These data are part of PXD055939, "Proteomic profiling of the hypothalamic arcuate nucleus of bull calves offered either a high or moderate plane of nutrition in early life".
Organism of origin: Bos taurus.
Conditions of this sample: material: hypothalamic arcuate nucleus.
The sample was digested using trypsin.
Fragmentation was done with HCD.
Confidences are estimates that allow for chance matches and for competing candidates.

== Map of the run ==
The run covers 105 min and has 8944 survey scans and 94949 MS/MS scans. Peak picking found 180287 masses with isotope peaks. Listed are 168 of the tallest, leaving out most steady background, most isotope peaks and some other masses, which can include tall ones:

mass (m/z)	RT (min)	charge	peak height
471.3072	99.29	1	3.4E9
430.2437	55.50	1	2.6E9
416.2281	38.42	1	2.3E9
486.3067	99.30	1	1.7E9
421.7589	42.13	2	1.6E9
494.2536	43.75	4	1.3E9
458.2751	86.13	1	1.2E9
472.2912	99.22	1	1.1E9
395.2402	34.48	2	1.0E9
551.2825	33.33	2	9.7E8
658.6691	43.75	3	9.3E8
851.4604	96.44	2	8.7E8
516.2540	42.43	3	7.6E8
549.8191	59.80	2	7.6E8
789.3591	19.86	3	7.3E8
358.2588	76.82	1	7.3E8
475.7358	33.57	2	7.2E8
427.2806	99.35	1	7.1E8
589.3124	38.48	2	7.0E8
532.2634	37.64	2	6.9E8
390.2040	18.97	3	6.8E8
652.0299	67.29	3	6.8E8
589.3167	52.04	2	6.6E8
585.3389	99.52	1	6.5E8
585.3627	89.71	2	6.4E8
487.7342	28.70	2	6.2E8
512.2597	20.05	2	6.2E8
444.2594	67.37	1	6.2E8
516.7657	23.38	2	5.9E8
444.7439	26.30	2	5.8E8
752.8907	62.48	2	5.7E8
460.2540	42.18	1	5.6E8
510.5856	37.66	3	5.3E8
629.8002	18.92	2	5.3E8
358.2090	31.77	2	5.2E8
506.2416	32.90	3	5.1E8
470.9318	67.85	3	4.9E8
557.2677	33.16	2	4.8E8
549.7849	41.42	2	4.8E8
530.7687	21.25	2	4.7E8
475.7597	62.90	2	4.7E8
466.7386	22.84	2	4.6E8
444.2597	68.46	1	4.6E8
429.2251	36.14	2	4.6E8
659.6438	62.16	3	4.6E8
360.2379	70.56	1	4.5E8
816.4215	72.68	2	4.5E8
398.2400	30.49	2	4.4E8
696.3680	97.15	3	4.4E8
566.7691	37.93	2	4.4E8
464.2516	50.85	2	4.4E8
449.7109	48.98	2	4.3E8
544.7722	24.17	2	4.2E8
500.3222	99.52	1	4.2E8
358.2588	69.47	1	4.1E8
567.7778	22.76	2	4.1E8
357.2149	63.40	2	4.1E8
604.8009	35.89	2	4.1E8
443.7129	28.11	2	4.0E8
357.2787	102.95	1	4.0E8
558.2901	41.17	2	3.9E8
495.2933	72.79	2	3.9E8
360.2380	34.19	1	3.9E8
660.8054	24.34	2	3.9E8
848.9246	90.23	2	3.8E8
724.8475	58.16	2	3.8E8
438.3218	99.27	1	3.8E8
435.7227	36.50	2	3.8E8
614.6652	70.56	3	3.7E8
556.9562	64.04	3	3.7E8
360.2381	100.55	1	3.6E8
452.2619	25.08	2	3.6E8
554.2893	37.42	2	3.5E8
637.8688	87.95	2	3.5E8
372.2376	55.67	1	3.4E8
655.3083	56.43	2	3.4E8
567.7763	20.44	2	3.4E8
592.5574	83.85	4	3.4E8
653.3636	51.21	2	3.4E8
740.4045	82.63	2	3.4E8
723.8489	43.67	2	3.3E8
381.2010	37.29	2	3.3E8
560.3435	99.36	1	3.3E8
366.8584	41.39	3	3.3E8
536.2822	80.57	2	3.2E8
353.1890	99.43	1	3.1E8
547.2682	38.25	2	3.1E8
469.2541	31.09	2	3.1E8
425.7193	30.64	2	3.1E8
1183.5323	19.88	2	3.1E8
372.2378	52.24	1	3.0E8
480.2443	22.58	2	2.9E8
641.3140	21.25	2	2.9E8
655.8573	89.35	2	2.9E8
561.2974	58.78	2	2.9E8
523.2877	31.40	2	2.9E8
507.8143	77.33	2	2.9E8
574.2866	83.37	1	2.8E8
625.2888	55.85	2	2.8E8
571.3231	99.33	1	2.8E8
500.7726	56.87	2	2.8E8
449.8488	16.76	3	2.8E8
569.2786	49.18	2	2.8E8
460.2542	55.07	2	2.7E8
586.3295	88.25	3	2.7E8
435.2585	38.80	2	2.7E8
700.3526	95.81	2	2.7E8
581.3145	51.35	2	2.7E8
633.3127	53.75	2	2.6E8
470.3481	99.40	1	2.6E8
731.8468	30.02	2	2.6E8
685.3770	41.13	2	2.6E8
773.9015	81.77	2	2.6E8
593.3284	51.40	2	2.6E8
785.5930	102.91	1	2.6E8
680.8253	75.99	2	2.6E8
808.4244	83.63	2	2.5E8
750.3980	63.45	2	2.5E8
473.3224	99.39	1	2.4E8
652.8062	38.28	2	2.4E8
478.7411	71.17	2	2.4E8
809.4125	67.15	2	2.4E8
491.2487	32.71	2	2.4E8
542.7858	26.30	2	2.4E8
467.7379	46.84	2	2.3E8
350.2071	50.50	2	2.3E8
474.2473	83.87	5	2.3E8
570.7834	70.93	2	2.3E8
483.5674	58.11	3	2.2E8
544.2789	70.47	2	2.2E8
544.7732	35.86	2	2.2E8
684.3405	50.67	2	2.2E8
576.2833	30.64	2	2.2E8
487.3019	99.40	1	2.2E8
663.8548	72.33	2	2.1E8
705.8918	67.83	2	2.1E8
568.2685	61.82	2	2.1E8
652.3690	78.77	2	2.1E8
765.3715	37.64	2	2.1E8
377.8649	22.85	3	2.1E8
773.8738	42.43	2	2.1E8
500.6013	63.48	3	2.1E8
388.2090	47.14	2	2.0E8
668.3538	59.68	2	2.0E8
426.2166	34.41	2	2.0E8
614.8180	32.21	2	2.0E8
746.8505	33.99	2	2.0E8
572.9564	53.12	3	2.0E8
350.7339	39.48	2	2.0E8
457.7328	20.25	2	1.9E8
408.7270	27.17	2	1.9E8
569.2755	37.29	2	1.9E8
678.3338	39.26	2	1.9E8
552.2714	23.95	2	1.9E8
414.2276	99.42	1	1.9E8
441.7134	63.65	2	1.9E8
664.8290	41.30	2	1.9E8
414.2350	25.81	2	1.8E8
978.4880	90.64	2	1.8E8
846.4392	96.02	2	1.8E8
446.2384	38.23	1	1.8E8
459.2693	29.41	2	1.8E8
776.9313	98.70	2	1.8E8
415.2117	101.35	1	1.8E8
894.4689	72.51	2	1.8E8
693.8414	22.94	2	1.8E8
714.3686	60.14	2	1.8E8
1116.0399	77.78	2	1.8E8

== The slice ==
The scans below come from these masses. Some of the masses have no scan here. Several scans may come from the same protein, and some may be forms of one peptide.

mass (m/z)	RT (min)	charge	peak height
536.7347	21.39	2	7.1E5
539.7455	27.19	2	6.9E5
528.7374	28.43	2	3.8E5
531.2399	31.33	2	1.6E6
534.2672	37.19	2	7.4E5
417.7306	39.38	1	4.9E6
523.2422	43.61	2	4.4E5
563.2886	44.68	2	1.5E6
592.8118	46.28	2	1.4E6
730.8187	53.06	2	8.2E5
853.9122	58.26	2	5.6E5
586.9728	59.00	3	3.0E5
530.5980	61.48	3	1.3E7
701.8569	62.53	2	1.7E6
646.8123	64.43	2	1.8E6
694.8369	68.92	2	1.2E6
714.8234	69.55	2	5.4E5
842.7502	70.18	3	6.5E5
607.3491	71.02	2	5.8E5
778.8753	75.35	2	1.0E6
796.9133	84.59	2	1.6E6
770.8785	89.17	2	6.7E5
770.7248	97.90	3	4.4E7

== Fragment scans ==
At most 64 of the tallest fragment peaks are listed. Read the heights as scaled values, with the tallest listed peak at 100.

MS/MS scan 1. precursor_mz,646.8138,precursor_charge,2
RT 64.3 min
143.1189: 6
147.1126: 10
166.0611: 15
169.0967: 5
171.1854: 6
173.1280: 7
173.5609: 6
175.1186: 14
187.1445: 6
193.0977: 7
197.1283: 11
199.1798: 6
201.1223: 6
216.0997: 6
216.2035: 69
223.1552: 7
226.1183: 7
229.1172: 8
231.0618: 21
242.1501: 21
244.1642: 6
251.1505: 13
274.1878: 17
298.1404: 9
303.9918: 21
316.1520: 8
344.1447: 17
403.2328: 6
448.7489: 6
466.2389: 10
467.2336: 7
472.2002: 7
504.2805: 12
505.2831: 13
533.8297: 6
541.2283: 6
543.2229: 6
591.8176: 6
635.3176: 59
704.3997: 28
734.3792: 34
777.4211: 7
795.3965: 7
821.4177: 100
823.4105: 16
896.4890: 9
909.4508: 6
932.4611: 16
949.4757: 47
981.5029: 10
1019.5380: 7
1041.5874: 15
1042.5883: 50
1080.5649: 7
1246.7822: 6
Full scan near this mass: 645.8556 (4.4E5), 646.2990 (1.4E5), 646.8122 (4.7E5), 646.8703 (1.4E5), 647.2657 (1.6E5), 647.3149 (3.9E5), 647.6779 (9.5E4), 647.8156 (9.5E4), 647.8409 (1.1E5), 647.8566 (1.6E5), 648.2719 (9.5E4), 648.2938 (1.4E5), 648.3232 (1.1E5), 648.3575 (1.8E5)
Explained peaks: 175.12 [y1], 201.12 [internal-DI-CO], 216.10 [internal-QS], 229.12 [internal-DI], 231.06 [b2], 242.15 [internal-IQ], 274.19 [y2], 316.15 [a3], 344.14 [b3], 403.23 [y3], 466.24 [y8-H2O++], 472.20 [b4], 504.28 [y4], 541.23 [b5-H2O], 635.32 [y5], 734.38 [y6], 821.42 [y7], 932.46 [y8-NH3], 949.48 [y8]
Ranking: {"DDIQSVMTEVR": "99%"}
Source protein: Coatomer subunit beta (COPB1, A0JN39)

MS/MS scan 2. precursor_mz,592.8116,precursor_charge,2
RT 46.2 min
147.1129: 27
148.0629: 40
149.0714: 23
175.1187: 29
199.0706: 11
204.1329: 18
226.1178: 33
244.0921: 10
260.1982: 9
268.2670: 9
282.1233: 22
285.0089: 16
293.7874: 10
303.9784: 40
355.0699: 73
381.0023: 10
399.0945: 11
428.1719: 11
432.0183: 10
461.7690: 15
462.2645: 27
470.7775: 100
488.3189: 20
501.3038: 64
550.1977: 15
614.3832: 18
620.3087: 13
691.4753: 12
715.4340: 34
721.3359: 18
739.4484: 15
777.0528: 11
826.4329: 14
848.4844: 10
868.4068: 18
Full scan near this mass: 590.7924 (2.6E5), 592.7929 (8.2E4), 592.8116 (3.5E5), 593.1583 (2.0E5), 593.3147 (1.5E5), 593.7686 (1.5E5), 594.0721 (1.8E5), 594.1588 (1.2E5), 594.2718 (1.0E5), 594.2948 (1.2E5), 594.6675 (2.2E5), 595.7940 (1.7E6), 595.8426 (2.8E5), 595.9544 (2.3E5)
Explained peaks: 147.11 [y1], 204.13 [y2], 461.77 [y9-H2O++], 462.26 [y9-NH3++], 470.78 [y9++], 501.30 [y5], 614.38 [y6], 715.43 [y7], 868.41 [b8]
Ranking: {"EDPQTLPSLGK": "99%"}
Source protein: Nestin (NES, A0AAA9SDR8)

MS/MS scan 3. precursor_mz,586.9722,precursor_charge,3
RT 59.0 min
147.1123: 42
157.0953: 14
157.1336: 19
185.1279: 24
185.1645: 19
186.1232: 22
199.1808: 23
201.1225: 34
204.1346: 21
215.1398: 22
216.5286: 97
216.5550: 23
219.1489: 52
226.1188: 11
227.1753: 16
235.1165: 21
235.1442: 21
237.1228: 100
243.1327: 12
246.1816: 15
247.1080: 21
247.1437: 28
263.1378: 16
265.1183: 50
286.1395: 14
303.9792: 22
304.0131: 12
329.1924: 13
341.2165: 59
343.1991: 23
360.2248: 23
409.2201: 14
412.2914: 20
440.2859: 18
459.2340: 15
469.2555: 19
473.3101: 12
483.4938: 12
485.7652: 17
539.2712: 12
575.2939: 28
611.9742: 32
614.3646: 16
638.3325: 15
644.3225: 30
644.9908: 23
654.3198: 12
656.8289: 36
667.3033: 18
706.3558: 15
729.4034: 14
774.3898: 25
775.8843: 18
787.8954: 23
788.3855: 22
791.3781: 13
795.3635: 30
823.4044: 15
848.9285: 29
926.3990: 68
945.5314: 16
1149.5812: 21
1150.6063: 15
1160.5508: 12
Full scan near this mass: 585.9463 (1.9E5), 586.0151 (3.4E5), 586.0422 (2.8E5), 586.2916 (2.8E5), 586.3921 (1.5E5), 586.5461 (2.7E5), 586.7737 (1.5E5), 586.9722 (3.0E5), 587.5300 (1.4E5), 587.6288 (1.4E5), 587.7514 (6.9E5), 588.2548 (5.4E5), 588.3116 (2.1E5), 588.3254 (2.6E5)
Explained peaks: 147.11 [y1], 157.13 [a2], 185.13 [b2], 186.12 [y2-H2O], 204.13 [y2], 469.26 [y8++], 575.29 [y10++], 656.83 [y11++], 706.36 [y12++], 787.90 [y13++], 823.40 [y14++], 1149.58 [y10]
Ranking: {"IAYVYPDERTALYGK": "99%"}
Source protein: Histone-lysine N-methyltransferase SETD7 (SETD7, A0ABI0NZS0)

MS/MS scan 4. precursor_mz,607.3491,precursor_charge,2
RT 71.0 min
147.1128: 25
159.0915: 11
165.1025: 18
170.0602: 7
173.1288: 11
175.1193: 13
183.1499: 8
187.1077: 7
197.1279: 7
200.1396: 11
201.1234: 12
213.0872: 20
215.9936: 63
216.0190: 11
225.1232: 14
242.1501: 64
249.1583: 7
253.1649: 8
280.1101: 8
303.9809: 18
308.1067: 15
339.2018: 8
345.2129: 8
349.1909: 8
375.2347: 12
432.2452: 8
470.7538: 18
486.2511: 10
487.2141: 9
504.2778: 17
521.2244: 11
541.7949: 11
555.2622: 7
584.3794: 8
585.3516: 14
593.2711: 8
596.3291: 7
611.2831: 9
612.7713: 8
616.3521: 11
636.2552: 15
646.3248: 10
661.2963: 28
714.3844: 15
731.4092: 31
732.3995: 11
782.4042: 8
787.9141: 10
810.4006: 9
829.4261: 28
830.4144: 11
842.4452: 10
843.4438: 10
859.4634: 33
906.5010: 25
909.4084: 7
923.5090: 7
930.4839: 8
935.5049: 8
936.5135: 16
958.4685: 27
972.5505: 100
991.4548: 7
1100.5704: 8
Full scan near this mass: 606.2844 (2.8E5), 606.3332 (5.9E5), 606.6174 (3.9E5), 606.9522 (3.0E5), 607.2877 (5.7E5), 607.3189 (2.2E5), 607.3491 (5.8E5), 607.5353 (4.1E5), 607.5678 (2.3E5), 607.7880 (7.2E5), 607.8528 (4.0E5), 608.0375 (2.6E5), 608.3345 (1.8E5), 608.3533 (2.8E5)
Explained peaks: 175.12 [y1], 225.12 [b2-NH3], 242.15 [b2], 375.23 [y3], 504.28 [y4], 714.38 [y6-NH3], 731.41 [y6], 842.45 [y7-NH3], 843.44 [y7-NH3 13C], 859.46 [y7], 972.55 [y8]
Ranking: {"LQLQNLESLR": "99%"}
Source protein: SRC kinase signaling inhibitor 1 (SRCIN1, F1N6S8)

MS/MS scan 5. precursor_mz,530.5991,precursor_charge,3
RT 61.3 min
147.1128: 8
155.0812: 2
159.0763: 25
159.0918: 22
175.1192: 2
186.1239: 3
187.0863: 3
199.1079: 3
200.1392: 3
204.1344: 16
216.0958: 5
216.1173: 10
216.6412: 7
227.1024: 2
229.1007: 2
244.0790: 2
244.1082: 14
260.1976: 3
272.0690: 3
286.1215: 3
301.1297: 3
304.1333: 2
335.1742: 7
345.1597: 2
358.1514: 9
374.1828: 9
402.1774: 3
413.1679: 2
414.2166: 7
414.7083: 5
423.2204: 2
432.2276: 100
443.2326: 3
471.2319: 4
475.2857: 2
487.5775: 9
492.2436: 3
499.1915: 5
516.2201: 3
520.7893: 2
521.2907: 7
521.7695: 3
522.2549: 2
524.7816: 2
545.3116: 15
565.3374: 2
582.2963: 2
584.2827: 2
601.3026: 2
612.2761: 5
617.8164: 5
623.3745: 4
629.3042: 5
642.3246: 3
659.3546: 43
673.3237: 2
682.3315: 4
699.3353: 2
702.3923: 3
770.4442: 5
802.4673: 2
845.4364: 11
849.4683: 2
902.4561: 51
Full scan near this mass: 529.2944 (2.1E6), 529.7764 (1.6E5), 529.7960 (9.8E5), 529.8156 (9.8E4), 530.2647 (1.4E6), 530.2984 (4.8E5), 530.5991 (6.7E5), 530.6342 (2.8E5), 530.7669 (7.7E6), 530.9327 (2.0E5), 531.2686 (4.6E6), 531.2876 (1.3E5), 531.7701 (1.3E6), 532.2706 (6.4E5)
Explained peaks: no assignments
Ranking: no reliable match

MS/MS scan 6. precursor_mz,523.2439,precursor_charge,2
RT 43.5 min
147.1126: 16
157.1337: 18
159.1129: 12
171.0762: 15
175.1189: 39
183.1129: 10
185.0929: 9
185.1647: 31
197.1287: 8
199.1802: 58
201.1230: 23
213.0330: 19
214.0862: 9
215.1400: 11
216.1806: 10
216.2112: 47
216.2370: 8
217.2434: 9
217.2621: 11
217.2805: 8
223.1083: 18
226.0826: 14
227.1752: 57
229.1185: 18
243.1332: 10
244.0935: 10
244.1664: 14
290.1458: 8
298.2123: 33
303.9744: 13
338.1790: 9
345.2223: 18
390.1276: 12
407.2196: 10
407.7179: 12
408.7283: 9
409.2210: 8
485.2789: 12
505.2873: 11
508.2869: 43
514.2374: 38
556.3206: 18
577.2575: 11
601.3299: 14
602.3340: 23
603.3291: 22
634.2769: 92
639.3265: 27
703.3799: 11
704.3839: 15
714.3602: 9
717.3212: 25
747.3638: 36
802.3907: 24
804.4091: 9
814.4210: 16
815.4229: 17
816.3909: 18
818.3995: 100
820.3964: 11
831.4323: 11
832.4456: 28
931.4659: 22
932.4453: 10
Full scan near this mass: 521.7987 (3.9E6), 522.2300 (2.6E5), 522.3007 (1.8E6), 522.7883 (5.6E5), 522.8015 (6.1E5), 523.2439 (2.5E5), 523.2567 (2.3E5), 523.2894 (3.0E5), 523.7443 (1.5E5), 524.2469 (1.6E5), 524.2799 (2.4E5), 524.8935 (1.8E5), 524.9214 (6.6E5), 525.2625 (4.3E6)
Explained peaks: 175.12 [y1], 226.08 [b2-H2O], 244.09 [b2], 345.22 [y3], 390.13 [b3-NH3], 508.29 [y4], 514.24 [prec-H2O++], 639.33 [y5], 802.39 [y6]
Ranking: {"QDYMYAVR": "99%"}
Source protein: NADH dehydrogenase [ubiquinone] 1 subunit C2 (NDUFC2, Q02827)

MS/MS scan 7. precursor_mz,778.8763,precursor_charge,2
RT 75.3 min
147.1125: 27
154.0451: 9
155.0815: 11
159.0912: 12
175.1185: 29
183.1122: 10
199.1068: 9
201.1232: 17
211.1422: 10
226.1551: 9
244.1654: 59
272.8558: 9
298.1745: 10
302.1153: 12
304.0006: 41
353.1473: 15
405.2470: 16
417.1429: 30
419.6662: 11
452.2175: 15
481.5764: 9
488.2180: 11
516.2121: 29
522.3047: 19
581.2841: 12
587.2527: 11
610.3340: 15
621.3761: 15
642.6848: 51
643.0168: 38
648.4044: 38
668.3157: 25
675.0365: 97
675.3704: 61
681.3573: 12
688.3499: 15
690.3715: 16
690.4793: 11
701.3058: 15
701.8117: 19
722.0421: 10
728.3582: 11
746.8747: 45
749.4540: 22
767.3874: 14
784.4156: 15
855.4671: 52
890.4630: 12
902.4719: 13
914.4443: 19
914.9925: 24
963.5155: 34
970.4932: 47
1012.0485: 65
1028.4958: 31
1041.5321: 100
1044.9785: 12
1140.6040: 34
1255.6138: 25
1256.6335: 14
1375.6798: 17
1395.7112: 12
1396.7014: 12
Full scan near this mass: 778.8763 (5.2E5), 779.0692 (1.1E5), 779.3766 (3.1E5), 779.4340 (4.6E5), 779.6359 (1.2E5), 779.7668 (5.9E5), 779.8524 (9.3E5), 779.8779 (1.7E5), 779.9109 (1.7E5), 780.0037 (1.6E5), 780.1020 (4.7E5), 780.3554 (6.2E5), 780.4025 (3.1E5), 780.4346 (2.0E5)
Explained peaks: 155.08 [b2], 175.12 [y1], 302.12 [b3], 353.15 [b4-CH4SO], 417.14 [b4], 488.22 [a5], 516.21 [b5], 522.30 [y4], 587.25 [b6], 621.38 [y5], 746.87 [prec-CH4SO++], 855.47 [y7], 970.49 [y8], 1041.53 [y9], 1140.60 [y10], 1255.61 [y11]
Ranking: {"PGM(+15.99)DVADAYVTFVR": "80%", "P(+15.99)GMDVADAYVTFVR": "20%"}
Localization is not certain.
Source protein: Calcium dependent secretion activator (CADPS, A0A3Q1M9W5)

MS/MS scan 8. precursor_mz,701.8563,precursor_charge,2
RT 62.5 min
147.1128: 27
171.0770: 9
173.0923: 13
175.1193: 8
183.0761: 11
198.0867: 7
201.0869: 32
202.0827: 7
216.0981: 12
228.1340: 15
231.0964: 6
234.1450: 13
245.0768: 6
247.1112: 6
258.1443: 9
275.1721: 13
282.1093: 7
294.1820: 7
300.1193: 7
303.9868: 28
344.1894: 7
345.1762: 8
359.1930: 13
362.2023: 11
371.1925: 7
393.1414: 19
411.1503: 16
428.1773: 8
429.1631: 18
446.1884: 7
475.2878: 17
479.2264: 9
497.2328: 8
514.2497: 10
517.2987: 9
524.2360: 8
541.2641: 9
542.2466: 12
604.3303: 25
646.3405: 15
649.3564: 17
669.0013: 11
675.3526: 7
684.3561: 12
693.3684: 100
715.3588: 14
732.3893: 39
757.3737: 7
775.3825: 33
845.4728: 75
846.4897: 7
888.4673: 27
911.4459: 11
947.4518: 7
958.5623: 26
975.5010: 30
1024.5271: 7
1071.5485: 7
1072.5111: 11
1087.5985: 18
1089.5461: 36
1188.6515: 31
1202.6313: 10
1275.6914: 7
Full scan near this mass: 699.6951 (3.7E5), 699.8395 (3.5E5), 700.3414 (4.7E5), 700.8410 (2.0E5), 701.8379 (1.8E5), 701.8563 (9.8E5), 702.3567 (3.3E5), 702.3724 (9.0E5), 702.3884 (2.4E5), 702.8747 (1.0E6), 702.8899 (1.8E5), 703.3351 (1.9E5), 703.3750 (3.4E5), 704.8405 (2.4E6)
Explained peaks: 147.11 [y1], 173.09 [a2], 183.08 [b2-H2O], 201.09 [b2], 258.14 [y2-NH3], 275.17 [y2], 371.19 [internal-EIQ], 497.23 [b5-H2O], 517.30 [y4], 646.34 [y5], 757.37 [b7], 775.38 [y6], 888.47 [y7], 975.50 [y8], 1072.51 [y9-NH3], 1089.55 [y9], 1202.63 [y10]
Ranking: {"EALNSLEEEIQK": "99%"}
Source protein: Nestin (NES, A0AAA9SDR8)

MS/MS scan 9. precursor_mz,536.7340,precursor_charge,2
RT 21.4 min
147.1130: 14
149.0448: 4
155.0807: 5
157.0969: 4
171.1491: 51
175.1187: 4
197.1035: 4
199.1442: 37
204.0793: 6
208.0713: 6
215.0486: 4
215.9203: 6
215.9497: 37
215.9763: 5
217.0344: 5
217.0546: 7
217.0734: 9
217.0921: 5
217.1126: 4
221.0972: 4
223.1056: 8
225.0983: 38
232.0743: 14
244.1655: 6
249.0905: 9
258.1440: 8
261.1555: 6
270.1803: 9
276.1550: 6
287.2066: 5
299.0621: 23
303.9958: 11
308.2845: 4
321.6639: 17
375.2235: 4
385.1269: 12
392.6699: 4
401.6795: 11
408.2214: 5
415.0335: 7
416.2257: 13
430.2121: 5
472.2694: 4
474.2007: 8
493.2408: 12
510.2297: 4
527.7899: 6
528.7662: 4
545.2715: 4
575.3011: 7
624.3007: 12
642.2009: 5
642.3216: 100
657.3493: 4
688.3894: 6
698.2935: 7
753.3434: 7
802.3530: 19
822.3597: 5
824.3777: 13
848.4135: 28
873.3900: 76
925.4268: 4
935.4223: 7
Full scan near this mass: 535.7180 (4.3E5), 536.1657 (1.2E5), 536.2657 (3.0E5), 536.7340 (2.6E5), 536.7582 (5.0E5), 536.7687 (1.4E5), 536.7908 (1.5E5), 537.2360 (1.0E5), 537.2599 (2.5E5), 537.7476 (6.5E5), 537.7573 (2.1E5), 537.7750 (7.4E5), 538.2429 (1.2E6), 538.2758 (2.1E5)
Explained peaks: 147.11 [y1], 221.10 [a2], 249.09 [b2], 261.16 [y2], 408.22 [y3], 624.30 [y5], 753.34 [y6], 824.38 [y7], 925.43 [y8]
Ranking: {"M(+15.99)TAETDFNK": "90%"}
Source protein: SRC kinase signaling inhibitor 1 (SRCIN1, F1N6S8)
Apparently also in the isolation window: SHC(+57.02)IAEVEK (2+, m/z 536.76): 225.10 [b2], 276.16 [y2], 375.22 [y3], 385.13 [b3], 575.30 [y5], 688.39 [y6], 698.29 [b6], 848.41 [y7]

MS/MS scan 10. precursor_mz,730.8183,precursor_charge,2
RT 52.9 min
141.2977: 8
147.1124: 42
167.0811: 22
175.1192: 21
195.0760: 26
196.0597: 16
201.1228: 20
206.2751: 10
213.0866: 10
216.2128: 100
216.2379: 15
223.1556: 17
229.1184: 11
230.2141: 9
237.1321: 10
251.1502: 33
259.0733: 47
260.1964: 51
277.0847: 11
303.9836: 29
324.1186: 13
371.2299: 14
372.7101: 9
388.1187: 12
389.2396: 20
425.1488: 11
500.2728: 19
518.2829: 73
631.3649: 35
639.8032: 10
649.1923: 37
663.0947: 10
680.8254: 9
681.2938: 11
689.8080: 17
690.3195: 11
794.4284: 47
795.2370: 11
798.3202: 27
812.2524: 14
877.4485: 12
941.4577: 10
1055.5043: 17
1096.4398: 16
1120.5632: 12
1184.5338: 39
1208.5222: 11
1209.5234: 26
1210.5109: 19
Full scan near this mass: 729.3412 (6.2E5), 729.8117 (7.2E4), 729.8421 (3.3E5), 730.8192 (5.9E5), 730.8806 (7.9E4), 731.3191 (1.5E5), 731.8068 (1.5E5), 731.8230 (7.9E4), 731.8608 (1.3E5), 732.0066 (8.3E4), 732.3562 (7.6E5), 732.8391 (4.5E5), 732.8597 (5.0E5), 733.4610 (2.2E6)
Explained peaks: 147.11 [y1], 213.09 [b2-CH4SO], 259.07 [b2-H2O], 260.20 [y2], 277.08 [b2], 371.23 [y3-H2O], 388.12 [b3-H2O], 389.24 [y3], 425.15 [internal-NM(+15.99)Y], 500.27 [y4-H2O], 518.28 [y4], 631.36 [y5], 649.19 [b5-H2O], 794.43 [y6], 812.25 [b6-H2O], 941.46 [y7], 1055.50 [y8]
Ranking: {"EM(+15.99)ENM(+15.99)YIEELK": "99%"}
Source protein: Calcium dependent secretion activator (CADPS, A0A3Q1M9W5)

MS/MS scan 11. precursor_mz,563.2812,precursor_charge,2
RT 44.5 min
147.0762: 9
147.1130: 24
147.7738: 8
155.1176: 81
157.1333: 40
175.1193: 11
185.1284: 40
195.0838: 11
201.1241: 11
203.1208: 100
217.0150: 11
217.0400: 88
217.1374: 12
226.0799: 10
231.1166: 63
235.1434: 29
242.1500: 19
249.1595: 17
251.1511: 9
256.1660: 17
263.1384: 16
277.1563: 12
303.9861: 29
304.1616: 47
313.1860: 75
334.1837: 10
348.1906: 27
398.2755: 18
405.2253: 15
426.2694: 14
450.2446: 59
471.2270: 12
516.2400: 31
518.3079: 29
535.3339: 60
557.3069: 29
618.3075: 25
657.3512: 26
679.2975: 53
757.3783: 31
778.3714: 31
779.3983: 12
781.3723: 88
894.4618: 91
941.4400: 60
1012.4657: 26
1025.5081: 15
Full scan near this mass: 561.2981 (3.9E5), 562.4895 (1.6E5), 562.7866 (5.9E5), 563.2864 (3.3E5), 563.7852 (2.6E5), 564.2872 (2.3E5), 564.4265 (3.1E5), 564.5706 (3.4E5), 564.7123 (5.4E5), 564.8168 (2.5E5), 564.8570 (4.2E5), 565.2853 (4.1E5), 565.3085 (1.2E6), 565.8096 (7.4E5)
Compared with scan 3, the neutral mass is about 633.35 Da lighter. The peaks in common include scan 3's b2. Moved by the same mass, divided by the ion's charge: that scan's y10 to 516.24 (y4 here), y13++ to 471.23 (y7++ here).
Explained peaks: 157.13 [a2], 175.12 [y1], 185.13 [b2], 304.16 [y2], 348.19 [b3], 471.23 [y7++], 516.24 [y4], 679.30 [y5], 778.37 [y6], 941.44 [y7], 1012.47 [y8]
Ranking: {"IAYVYPDER": "99%"}
Source protein: Histone-lysine N-methyltransferase SETD7 (SETD7, A0ABI0NZS0)

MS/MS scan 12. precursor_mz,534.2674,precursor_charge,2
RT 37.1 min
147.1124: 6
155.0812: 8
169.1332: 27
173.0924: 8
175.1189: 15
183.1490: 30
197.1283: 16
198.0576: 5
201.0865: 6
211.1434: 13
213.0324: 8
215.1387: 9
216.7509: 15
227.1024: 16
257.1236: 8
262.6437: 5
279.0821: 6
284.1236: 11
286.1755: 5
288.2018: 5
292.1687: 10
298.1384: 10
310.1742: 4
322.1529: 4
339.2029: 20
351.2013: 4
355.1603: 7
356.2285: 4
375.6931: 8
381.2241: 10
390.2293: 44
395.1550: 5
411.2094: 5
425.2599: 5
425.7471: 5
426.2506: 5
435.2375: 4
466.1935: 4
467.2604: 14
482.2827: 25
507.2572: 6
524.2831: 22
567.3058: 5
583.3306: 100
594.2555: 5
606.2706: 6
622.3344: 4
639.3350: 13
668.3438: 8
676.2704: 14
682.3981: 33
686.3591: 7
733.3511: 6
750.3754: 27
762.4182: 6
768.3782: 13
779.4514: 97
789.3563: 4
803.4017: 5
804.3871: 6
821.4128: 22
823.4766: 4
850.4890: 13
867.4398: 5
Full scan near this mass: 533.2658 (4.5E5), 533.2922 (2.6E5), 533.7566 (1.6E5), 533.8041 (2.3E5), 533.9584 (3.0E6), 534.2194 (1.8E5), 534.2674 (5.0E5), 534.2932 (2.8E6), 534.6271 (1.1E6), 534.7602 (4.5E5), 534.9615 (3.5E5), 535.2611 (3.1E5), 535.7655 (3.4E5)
Explained peaks: 147.11 [y1], 173.09 [a2], 201.09 [b2], 310.17 [y2], 375.69 [y6-H2O++], 639.34 [y5], 750.38 [y6-H2O], 768.38 [y6], 867.44 [y7]
Ranking: {"EAVETDLYK": "90%"}
Source protein: DNA repair protein XRCC4 (XRCC4, A0AAA9T4X6)

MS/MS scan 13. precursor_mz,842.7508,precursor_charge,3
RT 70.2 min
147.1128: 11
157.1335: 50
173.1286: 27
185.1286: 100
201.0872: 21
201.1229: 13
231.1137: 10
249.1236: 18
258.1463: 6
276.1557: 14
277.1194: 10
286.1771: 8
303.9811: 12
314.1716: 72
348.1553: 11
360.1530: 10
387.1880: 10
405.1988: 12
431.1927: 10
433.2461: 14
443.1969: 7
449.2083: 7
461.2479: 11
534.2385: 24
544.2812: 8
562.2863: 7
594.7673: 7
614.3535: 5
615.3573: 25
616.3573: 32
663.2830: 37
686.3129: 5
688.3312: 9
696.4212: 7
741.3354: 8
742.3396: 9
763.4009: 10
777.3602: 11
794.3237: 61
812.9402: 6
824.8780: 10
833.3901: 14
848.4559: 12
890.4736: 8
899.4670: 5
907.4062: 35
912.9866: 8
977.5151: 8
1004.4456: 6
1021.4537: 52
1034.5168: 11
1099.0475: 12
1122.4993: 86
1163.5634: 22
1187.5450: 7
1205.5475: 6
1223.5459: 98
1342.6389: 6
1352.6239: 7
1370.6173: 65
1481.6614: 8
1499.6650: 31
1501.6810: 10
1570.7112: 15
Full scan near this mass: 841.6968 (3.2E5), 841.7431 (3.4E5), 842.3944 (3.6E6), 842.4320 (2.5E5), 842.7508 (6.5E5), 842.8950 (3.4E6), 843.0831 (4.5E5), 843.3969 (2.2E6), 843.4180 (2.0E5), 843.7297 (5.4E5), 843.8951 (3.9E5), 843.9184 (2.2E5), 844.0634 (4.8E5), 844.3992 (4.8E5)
Explained peaks: 173.13 [a2], 201.12 [b2], 763.40 [y12++], 812.94 [y13++], 848.46 [y14++], 912.99 [y15++], 1034.52 [y17++], 1099.05 [y18++], 1163.56 [y19++]
Ranking: {"SLEEDQEAVRPLEEENQELLR": "90%"}
Source protein: Nestin (NES, A0AAA9SDR8)
Apparently also in the isolation window: IAEFTTNLMEEEEK (2+, m/z 842.39): 147.11 [y1], 185.13 [b2], 276.16 [y2], 314.17 [b3], 405.20 [y3], 534.24 [y4], 562.29 [b5], 663.28 [y5], 794.32 [y6], 907.41 [y7], 1021.45 [y8], 1122.50 [y9], 1223.55 [y10], 1370.62 [y11], 1499.67 [y12]

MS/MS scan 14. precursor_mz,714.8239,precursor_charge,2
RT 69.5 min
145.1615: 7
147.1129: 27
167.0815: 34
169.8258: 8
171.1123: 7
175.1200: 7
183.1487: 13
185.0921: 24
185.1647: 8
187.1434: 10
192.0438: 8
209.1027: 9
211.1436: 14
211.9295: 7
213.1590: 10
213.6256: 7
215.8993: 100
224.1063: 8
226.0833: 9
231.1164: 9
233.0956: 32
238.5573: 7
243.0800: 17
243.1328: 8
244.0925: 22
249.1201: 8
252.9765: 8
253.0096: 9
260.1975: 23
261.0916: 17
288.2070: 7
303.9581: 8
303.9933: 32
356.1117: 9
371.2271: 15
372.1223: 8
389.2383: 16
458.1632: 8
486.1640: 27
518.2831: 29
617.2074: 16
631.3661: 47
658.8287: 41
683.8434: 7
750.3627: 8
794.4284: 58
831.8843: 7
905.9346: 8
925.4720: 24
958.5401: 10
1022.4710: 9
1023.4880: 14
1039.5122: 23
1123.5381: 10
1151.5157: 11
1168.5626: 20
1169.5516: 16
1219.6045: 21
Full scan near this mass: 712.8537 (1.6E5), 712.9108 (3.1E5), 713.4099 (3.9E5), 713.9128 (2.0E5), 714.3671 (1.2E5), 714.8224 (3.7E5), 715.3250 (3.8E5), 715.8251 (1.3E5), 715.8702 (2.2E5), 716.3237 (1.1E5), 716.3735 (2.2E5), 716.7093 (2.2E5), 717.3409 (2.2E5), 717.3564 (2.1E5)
Against scan 10, the neutral mass is about 31.99 Da lighter. Shared peaks include scan 10's y1, y2, y3, y4, y5 and y6.
Explained peaks: 147.11 [y1], 226.08 [internal-EN-H2O], 233.10 [a2], 243.08 [b2-H2O], 243.13 [internal-IE], 244.09 [internal-EN], 260.20 [y2], 261.09 [b2], 371.23 [y3-H2O], 372.12 [b3-H2O], 389.24 [y3], 486.16 [b4-H2O], 518.28 [y4], 617.21 [b5-H2O], 631.37 [y5], 794.43 [y6], 925.47 [y7], 1039.51 [y8], 1168.56 [y9]
Ranking: {"EMENMYIEELK": "99%"}
Source protein: Calcium dependent secretion activator (CADPS, A0A3Q1M9W5)

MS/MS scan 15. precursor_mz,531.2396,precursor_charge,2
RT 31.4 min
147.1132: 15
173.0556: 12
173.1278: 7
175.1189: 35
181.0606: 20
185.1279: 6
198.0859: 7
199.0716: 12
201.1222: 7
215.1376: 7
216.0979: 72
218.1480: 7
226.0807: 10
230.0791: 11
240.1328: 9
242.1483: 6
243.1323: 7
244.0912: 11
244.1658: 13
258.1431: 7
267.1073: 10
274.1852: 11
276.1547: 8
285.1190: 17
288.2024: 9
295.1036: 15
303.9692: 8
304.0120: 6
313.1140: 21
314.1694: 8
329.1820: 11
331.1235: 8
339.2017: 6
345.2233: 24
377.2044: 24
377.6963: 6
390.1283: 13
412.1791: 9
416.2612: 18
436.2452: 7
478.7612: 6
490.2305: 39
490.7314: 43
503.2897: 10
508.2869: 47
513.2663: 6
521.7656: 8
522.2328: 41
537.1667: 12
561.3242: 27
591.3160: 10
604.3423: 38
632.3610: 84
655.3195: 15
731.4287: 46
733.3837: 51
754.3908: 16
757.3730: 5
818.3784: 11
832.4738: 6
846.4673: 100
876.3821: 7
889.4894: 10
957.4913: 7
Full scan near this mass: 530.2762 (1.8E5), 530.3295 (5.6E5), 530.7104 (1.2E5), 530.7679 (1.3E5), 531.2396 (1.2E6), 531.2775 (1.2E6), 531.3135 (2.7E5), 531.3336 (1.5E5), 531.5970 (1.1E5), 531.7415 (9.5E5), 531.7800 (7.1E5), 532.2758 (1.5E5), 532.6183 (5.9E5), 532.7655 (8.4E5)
Relative to scan 6, the neutral mass is about 15.99 Da heavier. The peaks in common include that scan's b2, y1, y3 and y4. Moved by the same mass: scan 6's y5 to 655.32, y6 to 818.38.
Explained peaks: 175.12 [y1], 216.10 [a2], 226.08 [b2-H2O], 244.09 [b2], 274.19 [y2], 345.22 [y3], 390.13 [b3-NH3], 508.29 [y4], 522.23 [prec-H2O++], 537.17 [b4-NH3], 655.32 [y5], 818.38 [y6]
Ranking: {"QDYM(+15.99)YAVR": "99%"}
Source protein: NADH dehydrogenase [ubiquinone] 1 subunit C2 (NDUFC2, Q02827)

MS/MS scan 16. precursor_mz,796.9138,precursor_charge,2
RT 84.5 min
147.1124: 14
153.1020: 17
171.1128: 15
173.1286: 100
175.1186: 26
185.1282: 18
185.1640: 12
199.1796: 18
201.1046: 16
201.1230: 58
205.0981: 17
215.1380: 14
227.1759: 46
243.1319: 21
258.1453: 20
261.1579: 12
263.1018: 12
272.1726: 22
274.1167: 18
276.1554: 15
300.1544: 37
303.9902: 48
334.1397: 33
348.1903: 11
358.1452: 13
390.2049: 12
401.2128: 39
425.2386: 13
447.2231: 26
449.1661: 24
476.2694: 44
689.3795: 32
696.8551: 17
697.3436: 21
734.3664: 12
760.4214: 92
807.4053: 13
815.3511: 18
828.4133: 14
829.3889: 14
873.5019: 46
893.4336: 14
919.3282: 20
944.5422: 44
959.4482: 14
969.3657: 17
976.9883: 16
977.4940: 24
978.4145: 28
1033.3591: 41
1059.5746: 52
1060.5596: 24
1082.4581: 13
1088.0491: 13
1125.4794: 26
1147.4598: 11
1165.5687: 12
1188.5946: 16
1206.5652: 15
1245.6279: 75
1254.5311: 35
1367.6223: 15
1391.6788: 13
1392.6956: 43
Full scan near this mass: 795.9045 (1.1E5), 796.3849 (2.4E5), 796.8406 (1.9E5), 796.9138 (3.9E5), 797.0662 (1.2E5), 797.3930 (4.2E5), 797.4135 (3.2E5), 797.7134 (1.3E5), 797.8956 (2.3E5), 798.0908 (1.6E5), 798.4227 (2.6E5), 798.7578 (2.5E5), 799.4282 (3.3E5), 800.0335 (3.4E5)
Explained peaks: 147.11 [y1], 173.13 [a2], 185.13 [internal-AL], 201.12 [b2], 205.10 [internal-FG], 215.14 [internal-IE-CO], 243.13 [internal-IE], 258.15 [y2-H2O], 261.16 [internal-IF], 276.16 [y2], 300.15 [internal-DAL], 334.14 [internal-FGE], 348.19 [b3], 447.22 [internal-IFGE], 449.17 [internal-FGED], 476.27 [y4], 689.38 [y6], 696.86 [y13++], 760.42 [y7], 873.50 [y8], 944.54 [y9], 1059.57 [y10], 1188.59 [y11], 1245.63 [y12], 1392.70 [y13]
Ranking: {"SIFGEDALANVSIEK": "99%"}
Source protein: Coatomer subunit beta (COPB1, A0JN39)

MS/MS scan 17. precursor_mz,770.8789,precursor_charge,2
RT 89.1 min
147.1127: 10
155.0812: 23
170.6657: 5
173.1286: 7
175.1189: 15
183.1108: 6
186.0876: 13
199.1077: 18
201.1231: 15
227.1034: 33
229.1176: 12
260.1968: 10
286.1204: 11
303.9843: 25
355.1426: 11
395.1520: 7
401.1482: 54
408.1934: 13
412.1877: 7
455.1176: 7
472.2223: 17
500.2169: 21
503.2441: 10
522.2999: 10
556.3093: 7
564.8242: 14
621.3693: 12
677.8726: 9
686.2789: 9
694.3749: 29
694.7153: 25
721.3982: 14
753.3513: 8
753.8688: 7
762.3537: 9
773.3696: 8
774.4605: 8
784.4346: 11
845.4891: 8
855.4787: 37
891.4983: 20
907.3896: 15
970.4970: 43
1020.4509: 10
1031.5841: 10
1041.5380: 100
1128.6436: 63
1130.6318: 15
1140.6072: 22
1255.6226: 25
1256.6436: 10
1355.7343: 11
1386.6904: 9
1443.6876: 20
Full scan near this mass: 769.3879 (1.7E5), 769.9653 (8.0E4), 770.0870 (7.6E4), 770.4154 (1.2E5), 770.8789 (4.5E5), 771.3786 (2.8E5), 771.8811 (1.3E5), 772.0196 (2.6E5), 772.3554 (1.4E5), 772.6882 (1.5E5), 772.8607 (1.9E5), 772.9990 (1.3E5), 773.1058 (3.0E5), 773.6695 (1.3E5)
Explained peaks: 155.08 [b2], 173.13 [internal-VT-CO], 175.12 [y1], 183.11 [internal-VT-H2O], 201.12 [internal-VT], 286.12 [b3], 401.15 [b4], 472.22 [a5], 500.22 [b5], 522.30 [y4], 621.37 [y5], 686.28 [b7], 762.35 [prec-NH3++], 784.43 [y6], 855.48 [y7], 970.50 [y8], 1041.54 [y9], 1140.61 [y10], 1255.62 [y11], 1443.69 [y13]
Ranking: {"PGMDVADAYVTFVR": "99%"}
Source protein: Calcium dependent secretion activator (CADPS, A0A3Q1M9W5)

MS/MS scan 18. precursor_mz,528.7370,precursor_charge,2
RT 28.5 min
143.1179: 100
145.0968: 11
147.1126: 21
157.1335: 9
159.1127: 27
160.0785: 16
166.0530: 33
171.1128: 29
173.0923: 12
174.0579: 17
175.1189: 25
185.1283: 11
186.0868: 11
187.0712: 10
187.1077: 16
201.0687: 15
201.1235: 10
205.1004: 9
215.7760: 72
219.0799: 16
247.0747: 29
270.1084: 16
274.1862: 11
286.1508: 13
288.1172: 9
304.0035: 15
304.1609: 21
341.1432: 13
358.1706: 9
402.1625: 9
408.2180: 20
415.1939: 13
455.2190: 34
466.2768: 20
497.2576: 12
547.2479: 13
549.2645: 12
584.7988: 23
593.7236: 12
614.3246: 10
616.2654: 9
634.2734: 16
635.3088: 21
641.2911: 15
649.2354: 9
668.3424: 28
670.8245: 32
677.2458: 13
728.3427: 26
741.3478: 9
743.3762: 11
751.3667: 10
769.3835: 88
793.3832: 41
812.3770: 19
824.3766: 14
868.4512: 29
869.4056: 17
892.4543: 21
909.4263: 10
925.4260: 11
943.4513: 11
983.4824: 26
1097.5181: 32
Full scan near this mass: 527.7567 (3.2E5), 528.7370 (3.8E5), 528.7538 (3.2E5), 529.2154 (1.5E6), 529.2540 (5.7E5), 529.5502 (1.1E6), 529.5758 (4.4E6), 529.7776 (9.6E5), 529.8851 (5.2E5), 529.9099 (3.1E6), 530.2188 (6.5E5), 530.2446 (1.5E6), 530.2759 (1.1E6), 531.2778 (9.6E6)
Compared with scan 9, this peptide measures about 15.99 Da lighter. Recurring here: scan 9's y1, y3, y7 and y8.
Explained peaks: 147.11 [y1], 205.10 [a2], 408.22 [y3], 824.38 [y7], 925.43 [y8]
Ranking: {"MTAETDFNK": "90%"}
Source protein: SRC kinase signaling inhibitor 1 (SRCIN1, F1N6S8)
Apparently also in the isolation window: MDATANDVTSDRYK (3+, m/z 529.58): 247.07 [b2], 466.28 [y3], 769.38 [y6], 868.45 [y7], 983.48 [y8], 1097.52 [y9]

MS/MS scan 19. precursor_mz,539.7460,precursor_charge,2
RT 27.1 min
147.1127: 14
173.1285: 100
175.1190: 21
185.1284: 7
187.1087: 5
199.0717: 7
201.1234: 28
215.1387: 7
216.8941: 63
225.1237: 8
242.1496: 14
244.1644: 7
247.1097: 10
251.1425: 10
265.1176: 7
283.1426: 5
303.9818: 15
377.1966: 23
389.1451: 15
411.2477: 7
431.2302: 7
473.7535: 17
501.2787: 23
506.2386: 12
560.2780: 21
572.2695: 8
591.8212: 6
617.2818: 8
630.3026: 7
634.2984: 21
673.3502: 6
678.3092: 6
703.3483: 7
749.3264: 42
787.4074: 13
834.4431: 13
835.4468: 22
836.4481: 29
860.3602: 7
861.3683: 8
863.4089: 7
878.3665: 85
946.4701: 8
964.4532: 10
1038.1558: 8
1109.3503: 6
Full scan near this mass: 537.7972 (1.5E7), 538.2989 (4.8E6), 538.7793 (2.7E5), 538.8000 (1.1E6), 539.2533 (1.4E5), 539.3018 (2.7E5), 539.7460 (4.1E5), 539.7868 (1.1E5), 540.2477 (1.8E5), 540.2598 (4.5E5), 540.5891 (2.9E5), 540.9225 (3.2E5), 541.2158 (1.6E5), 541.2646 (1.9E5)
Explained peaks: 173.13 [a2], 175.12 [y1], 201.12 [b2], 377.20 [y3], 506.24 [y4], 634.30 [y5], 749.33 [y6], 860.36 [y7-H2O], 878.37 [y7]
Ranking: {"SLEDQEAMR": "99%"}
Source protein: Nestin (NES, A0AAA9SDR8)

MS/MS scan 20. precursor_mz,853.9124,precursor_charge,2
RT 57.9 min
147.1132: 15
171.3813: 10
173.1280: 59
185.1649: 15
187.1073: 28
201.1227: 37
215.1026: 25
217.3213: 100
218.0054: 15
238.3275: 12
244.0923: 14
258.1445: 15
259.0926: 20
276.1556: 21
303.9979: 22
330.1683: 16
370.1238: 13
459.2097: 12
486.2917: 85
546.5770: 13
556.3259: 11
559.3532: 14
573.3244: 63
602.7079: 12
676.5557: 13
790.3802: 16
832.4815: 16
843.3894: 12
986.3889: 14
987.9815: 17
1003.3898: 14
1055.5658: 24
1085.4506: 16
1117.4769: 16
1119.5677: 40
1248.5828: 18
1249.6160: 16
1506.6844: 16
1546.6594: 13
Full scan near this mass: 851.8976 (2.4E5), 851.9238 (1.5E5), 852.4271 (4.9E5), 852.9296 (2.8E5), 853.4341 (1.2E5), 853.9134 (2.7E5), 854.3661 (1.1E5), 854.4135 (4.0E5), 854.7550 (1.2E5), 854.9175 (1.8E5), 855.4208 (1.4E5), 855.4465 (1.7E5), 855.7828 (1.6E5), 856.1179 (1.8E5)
Explained peaks: 147.11 [y1], 173.13 [a2], 201.12 [b2], 258.14 [y2-H2O], 259.09 [internal-EE], 276.16 [y2], 330.17 [b3], 459.21 [b4], 486.29 [y4], 573.32 [y5], 1003.39 [b9-H2O], 1117.48 [b10-NH3], 1119.57 [y10], 1506.68 [y13]
Ranking: {"SLEEEGQM(+15.99)TLSPLEK": "99%"}
Source protein: Nestin (NES, A0AAA9SDR8)

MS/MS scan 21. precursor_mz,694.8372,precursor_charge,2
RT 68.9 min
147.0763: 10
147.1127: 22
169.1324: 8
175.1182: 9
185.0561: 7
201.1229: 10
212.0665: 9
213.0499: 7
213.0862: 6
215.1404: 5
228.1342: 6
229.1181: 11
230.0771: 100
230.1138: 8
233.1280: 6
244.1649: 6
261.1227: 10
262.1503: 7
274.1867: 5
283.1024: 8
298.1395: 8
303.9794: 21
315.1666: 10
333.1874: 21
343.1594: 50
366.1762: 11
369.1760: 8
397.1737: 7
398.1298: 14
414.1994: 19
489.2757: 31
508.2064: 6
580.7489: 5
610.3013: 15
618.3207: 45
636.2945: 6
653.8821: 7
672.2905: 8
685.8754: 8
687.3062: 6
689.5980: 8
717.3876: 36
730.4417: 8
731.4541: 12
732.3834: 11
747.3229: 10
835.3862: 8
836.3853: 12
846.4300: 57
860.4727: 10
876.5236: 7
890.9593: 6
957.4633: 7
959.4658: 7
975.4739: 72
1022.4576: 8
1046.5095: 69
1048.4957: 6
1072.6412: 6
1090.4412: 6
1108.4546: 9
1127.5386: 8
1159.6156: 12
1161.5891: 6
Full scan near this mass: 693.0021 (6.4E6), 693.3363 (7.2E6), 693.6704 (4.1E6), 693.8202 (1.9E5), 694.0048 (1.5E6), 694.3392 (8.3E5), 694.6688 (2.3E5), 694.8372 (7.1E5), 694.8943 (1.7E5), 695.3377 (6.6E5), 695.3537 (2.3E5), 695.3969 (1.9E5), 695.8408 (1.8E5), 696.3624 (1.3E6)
Explained peaks: 175.12 [y1], 201.12 [internal-EV-CO], 212.07 [b2-H2O], 213.05 [b2-NH3], 228.13 [internal-NL], 229.12 [internal-EV], 230.08 [b2], 262.15 [y2], 315.17 [a3], 333.19 [y3], 343.16 [b3], 397.17 [b4-NH3], 414.20 [b4], 489.28 [y5], 618.32 [y6], 672.29 [b6], 717.39 [y7], 846.43 [y8], 957.46 [y9-H2O], 975.47 [y9], 1046.51 [y10]
Ranking: {"DNLAEEVEGVASR": "99%"}
Source protein: Nestin (NES, A0AAA9SDR8)

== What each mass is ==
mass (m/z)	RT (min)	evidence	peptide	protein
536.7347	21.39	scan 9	M(+15.99)TAETDFNK	SRCIN1
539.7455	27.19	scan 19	SLEDQEAMR	NES
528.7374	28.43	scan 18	MTAETDFNK	SRCIN1
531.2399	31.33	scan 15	QDYM(+15.99)YAVR	NDUFC2
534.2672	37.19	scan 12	EAVETDLYK	XRCC4
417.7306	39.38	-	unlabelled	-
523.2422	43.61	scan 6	QDYMYAVR	NDUFC2
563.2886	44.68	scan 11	IAYVYPDER	SETD7
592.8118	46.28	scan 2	EDPQTLPSLGK	NES
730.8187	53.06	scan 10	EM(+15.99)ENM(+15.99)YIEELK	CADPS
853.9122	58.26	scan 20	SLEEEGQM(+15.99)TLSPLEK	NES
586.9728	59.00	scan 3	IAYVYPDERTALYGK	SETD7
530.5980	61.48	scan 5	unlabelled	-
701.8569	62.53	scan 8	EALNSLEEEIQK	NES
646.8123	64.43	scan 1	DDIQSVMTEVR	COPB1
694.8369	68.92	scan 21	DNLAEEVEGVASR	NES
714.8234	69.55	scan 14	EMENMYIEELK	CADPS
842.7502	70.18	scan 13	SLEEDQEAVRPLEEENQELLR	NES
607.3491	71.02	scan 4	LQLQNLESLR	SRCIN1
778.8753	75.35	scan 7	PGM(+15.99)DVADAYVTFVR (site uncertain)	CADPS
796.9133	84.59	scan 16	SIFGEDALANVSIEK	COPB1
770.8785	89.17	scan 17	PGMDVADAYVTFVR	CADPS
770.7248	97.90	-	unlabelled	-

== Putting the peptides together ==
- Scans 1 and 16: 2 peptides of Coatomer subunit beta (COPB1, A0JN39). These scans cover residues 470-480 and 899-913 of its 953 residues.
- Scans 2, 8, 13, 19, 20 and 21: 6 peptides of Nestin (NES, A0AAA9SDR8). These scans cover residues 82-94, 545-556, 630-640, 789-809, 821-829 and 954-968 of its 1787 residues.
- Scans 3 and 11: 2 peptides of Histone-lysine N-methyltransferase SETD7 (SETD7, A0ABI0NZS0). These scans cover residues 187-201 of its 409 residues.
- Scans 4, 9 and 18: 2 peptides of SRC kinase signaling inhibitor 1 (SRCIN1, F1N6S8). These scans cover residues 743-752 and 917-925 of its 1225 residues.
- Scans 7, 10, 14 and 17: 2 peptides of Calcium dependent secretion activator (CADPS, A0A3Q1M9W5). These scans cover residues 335-345 and 1240-1253 of its 1368 residues.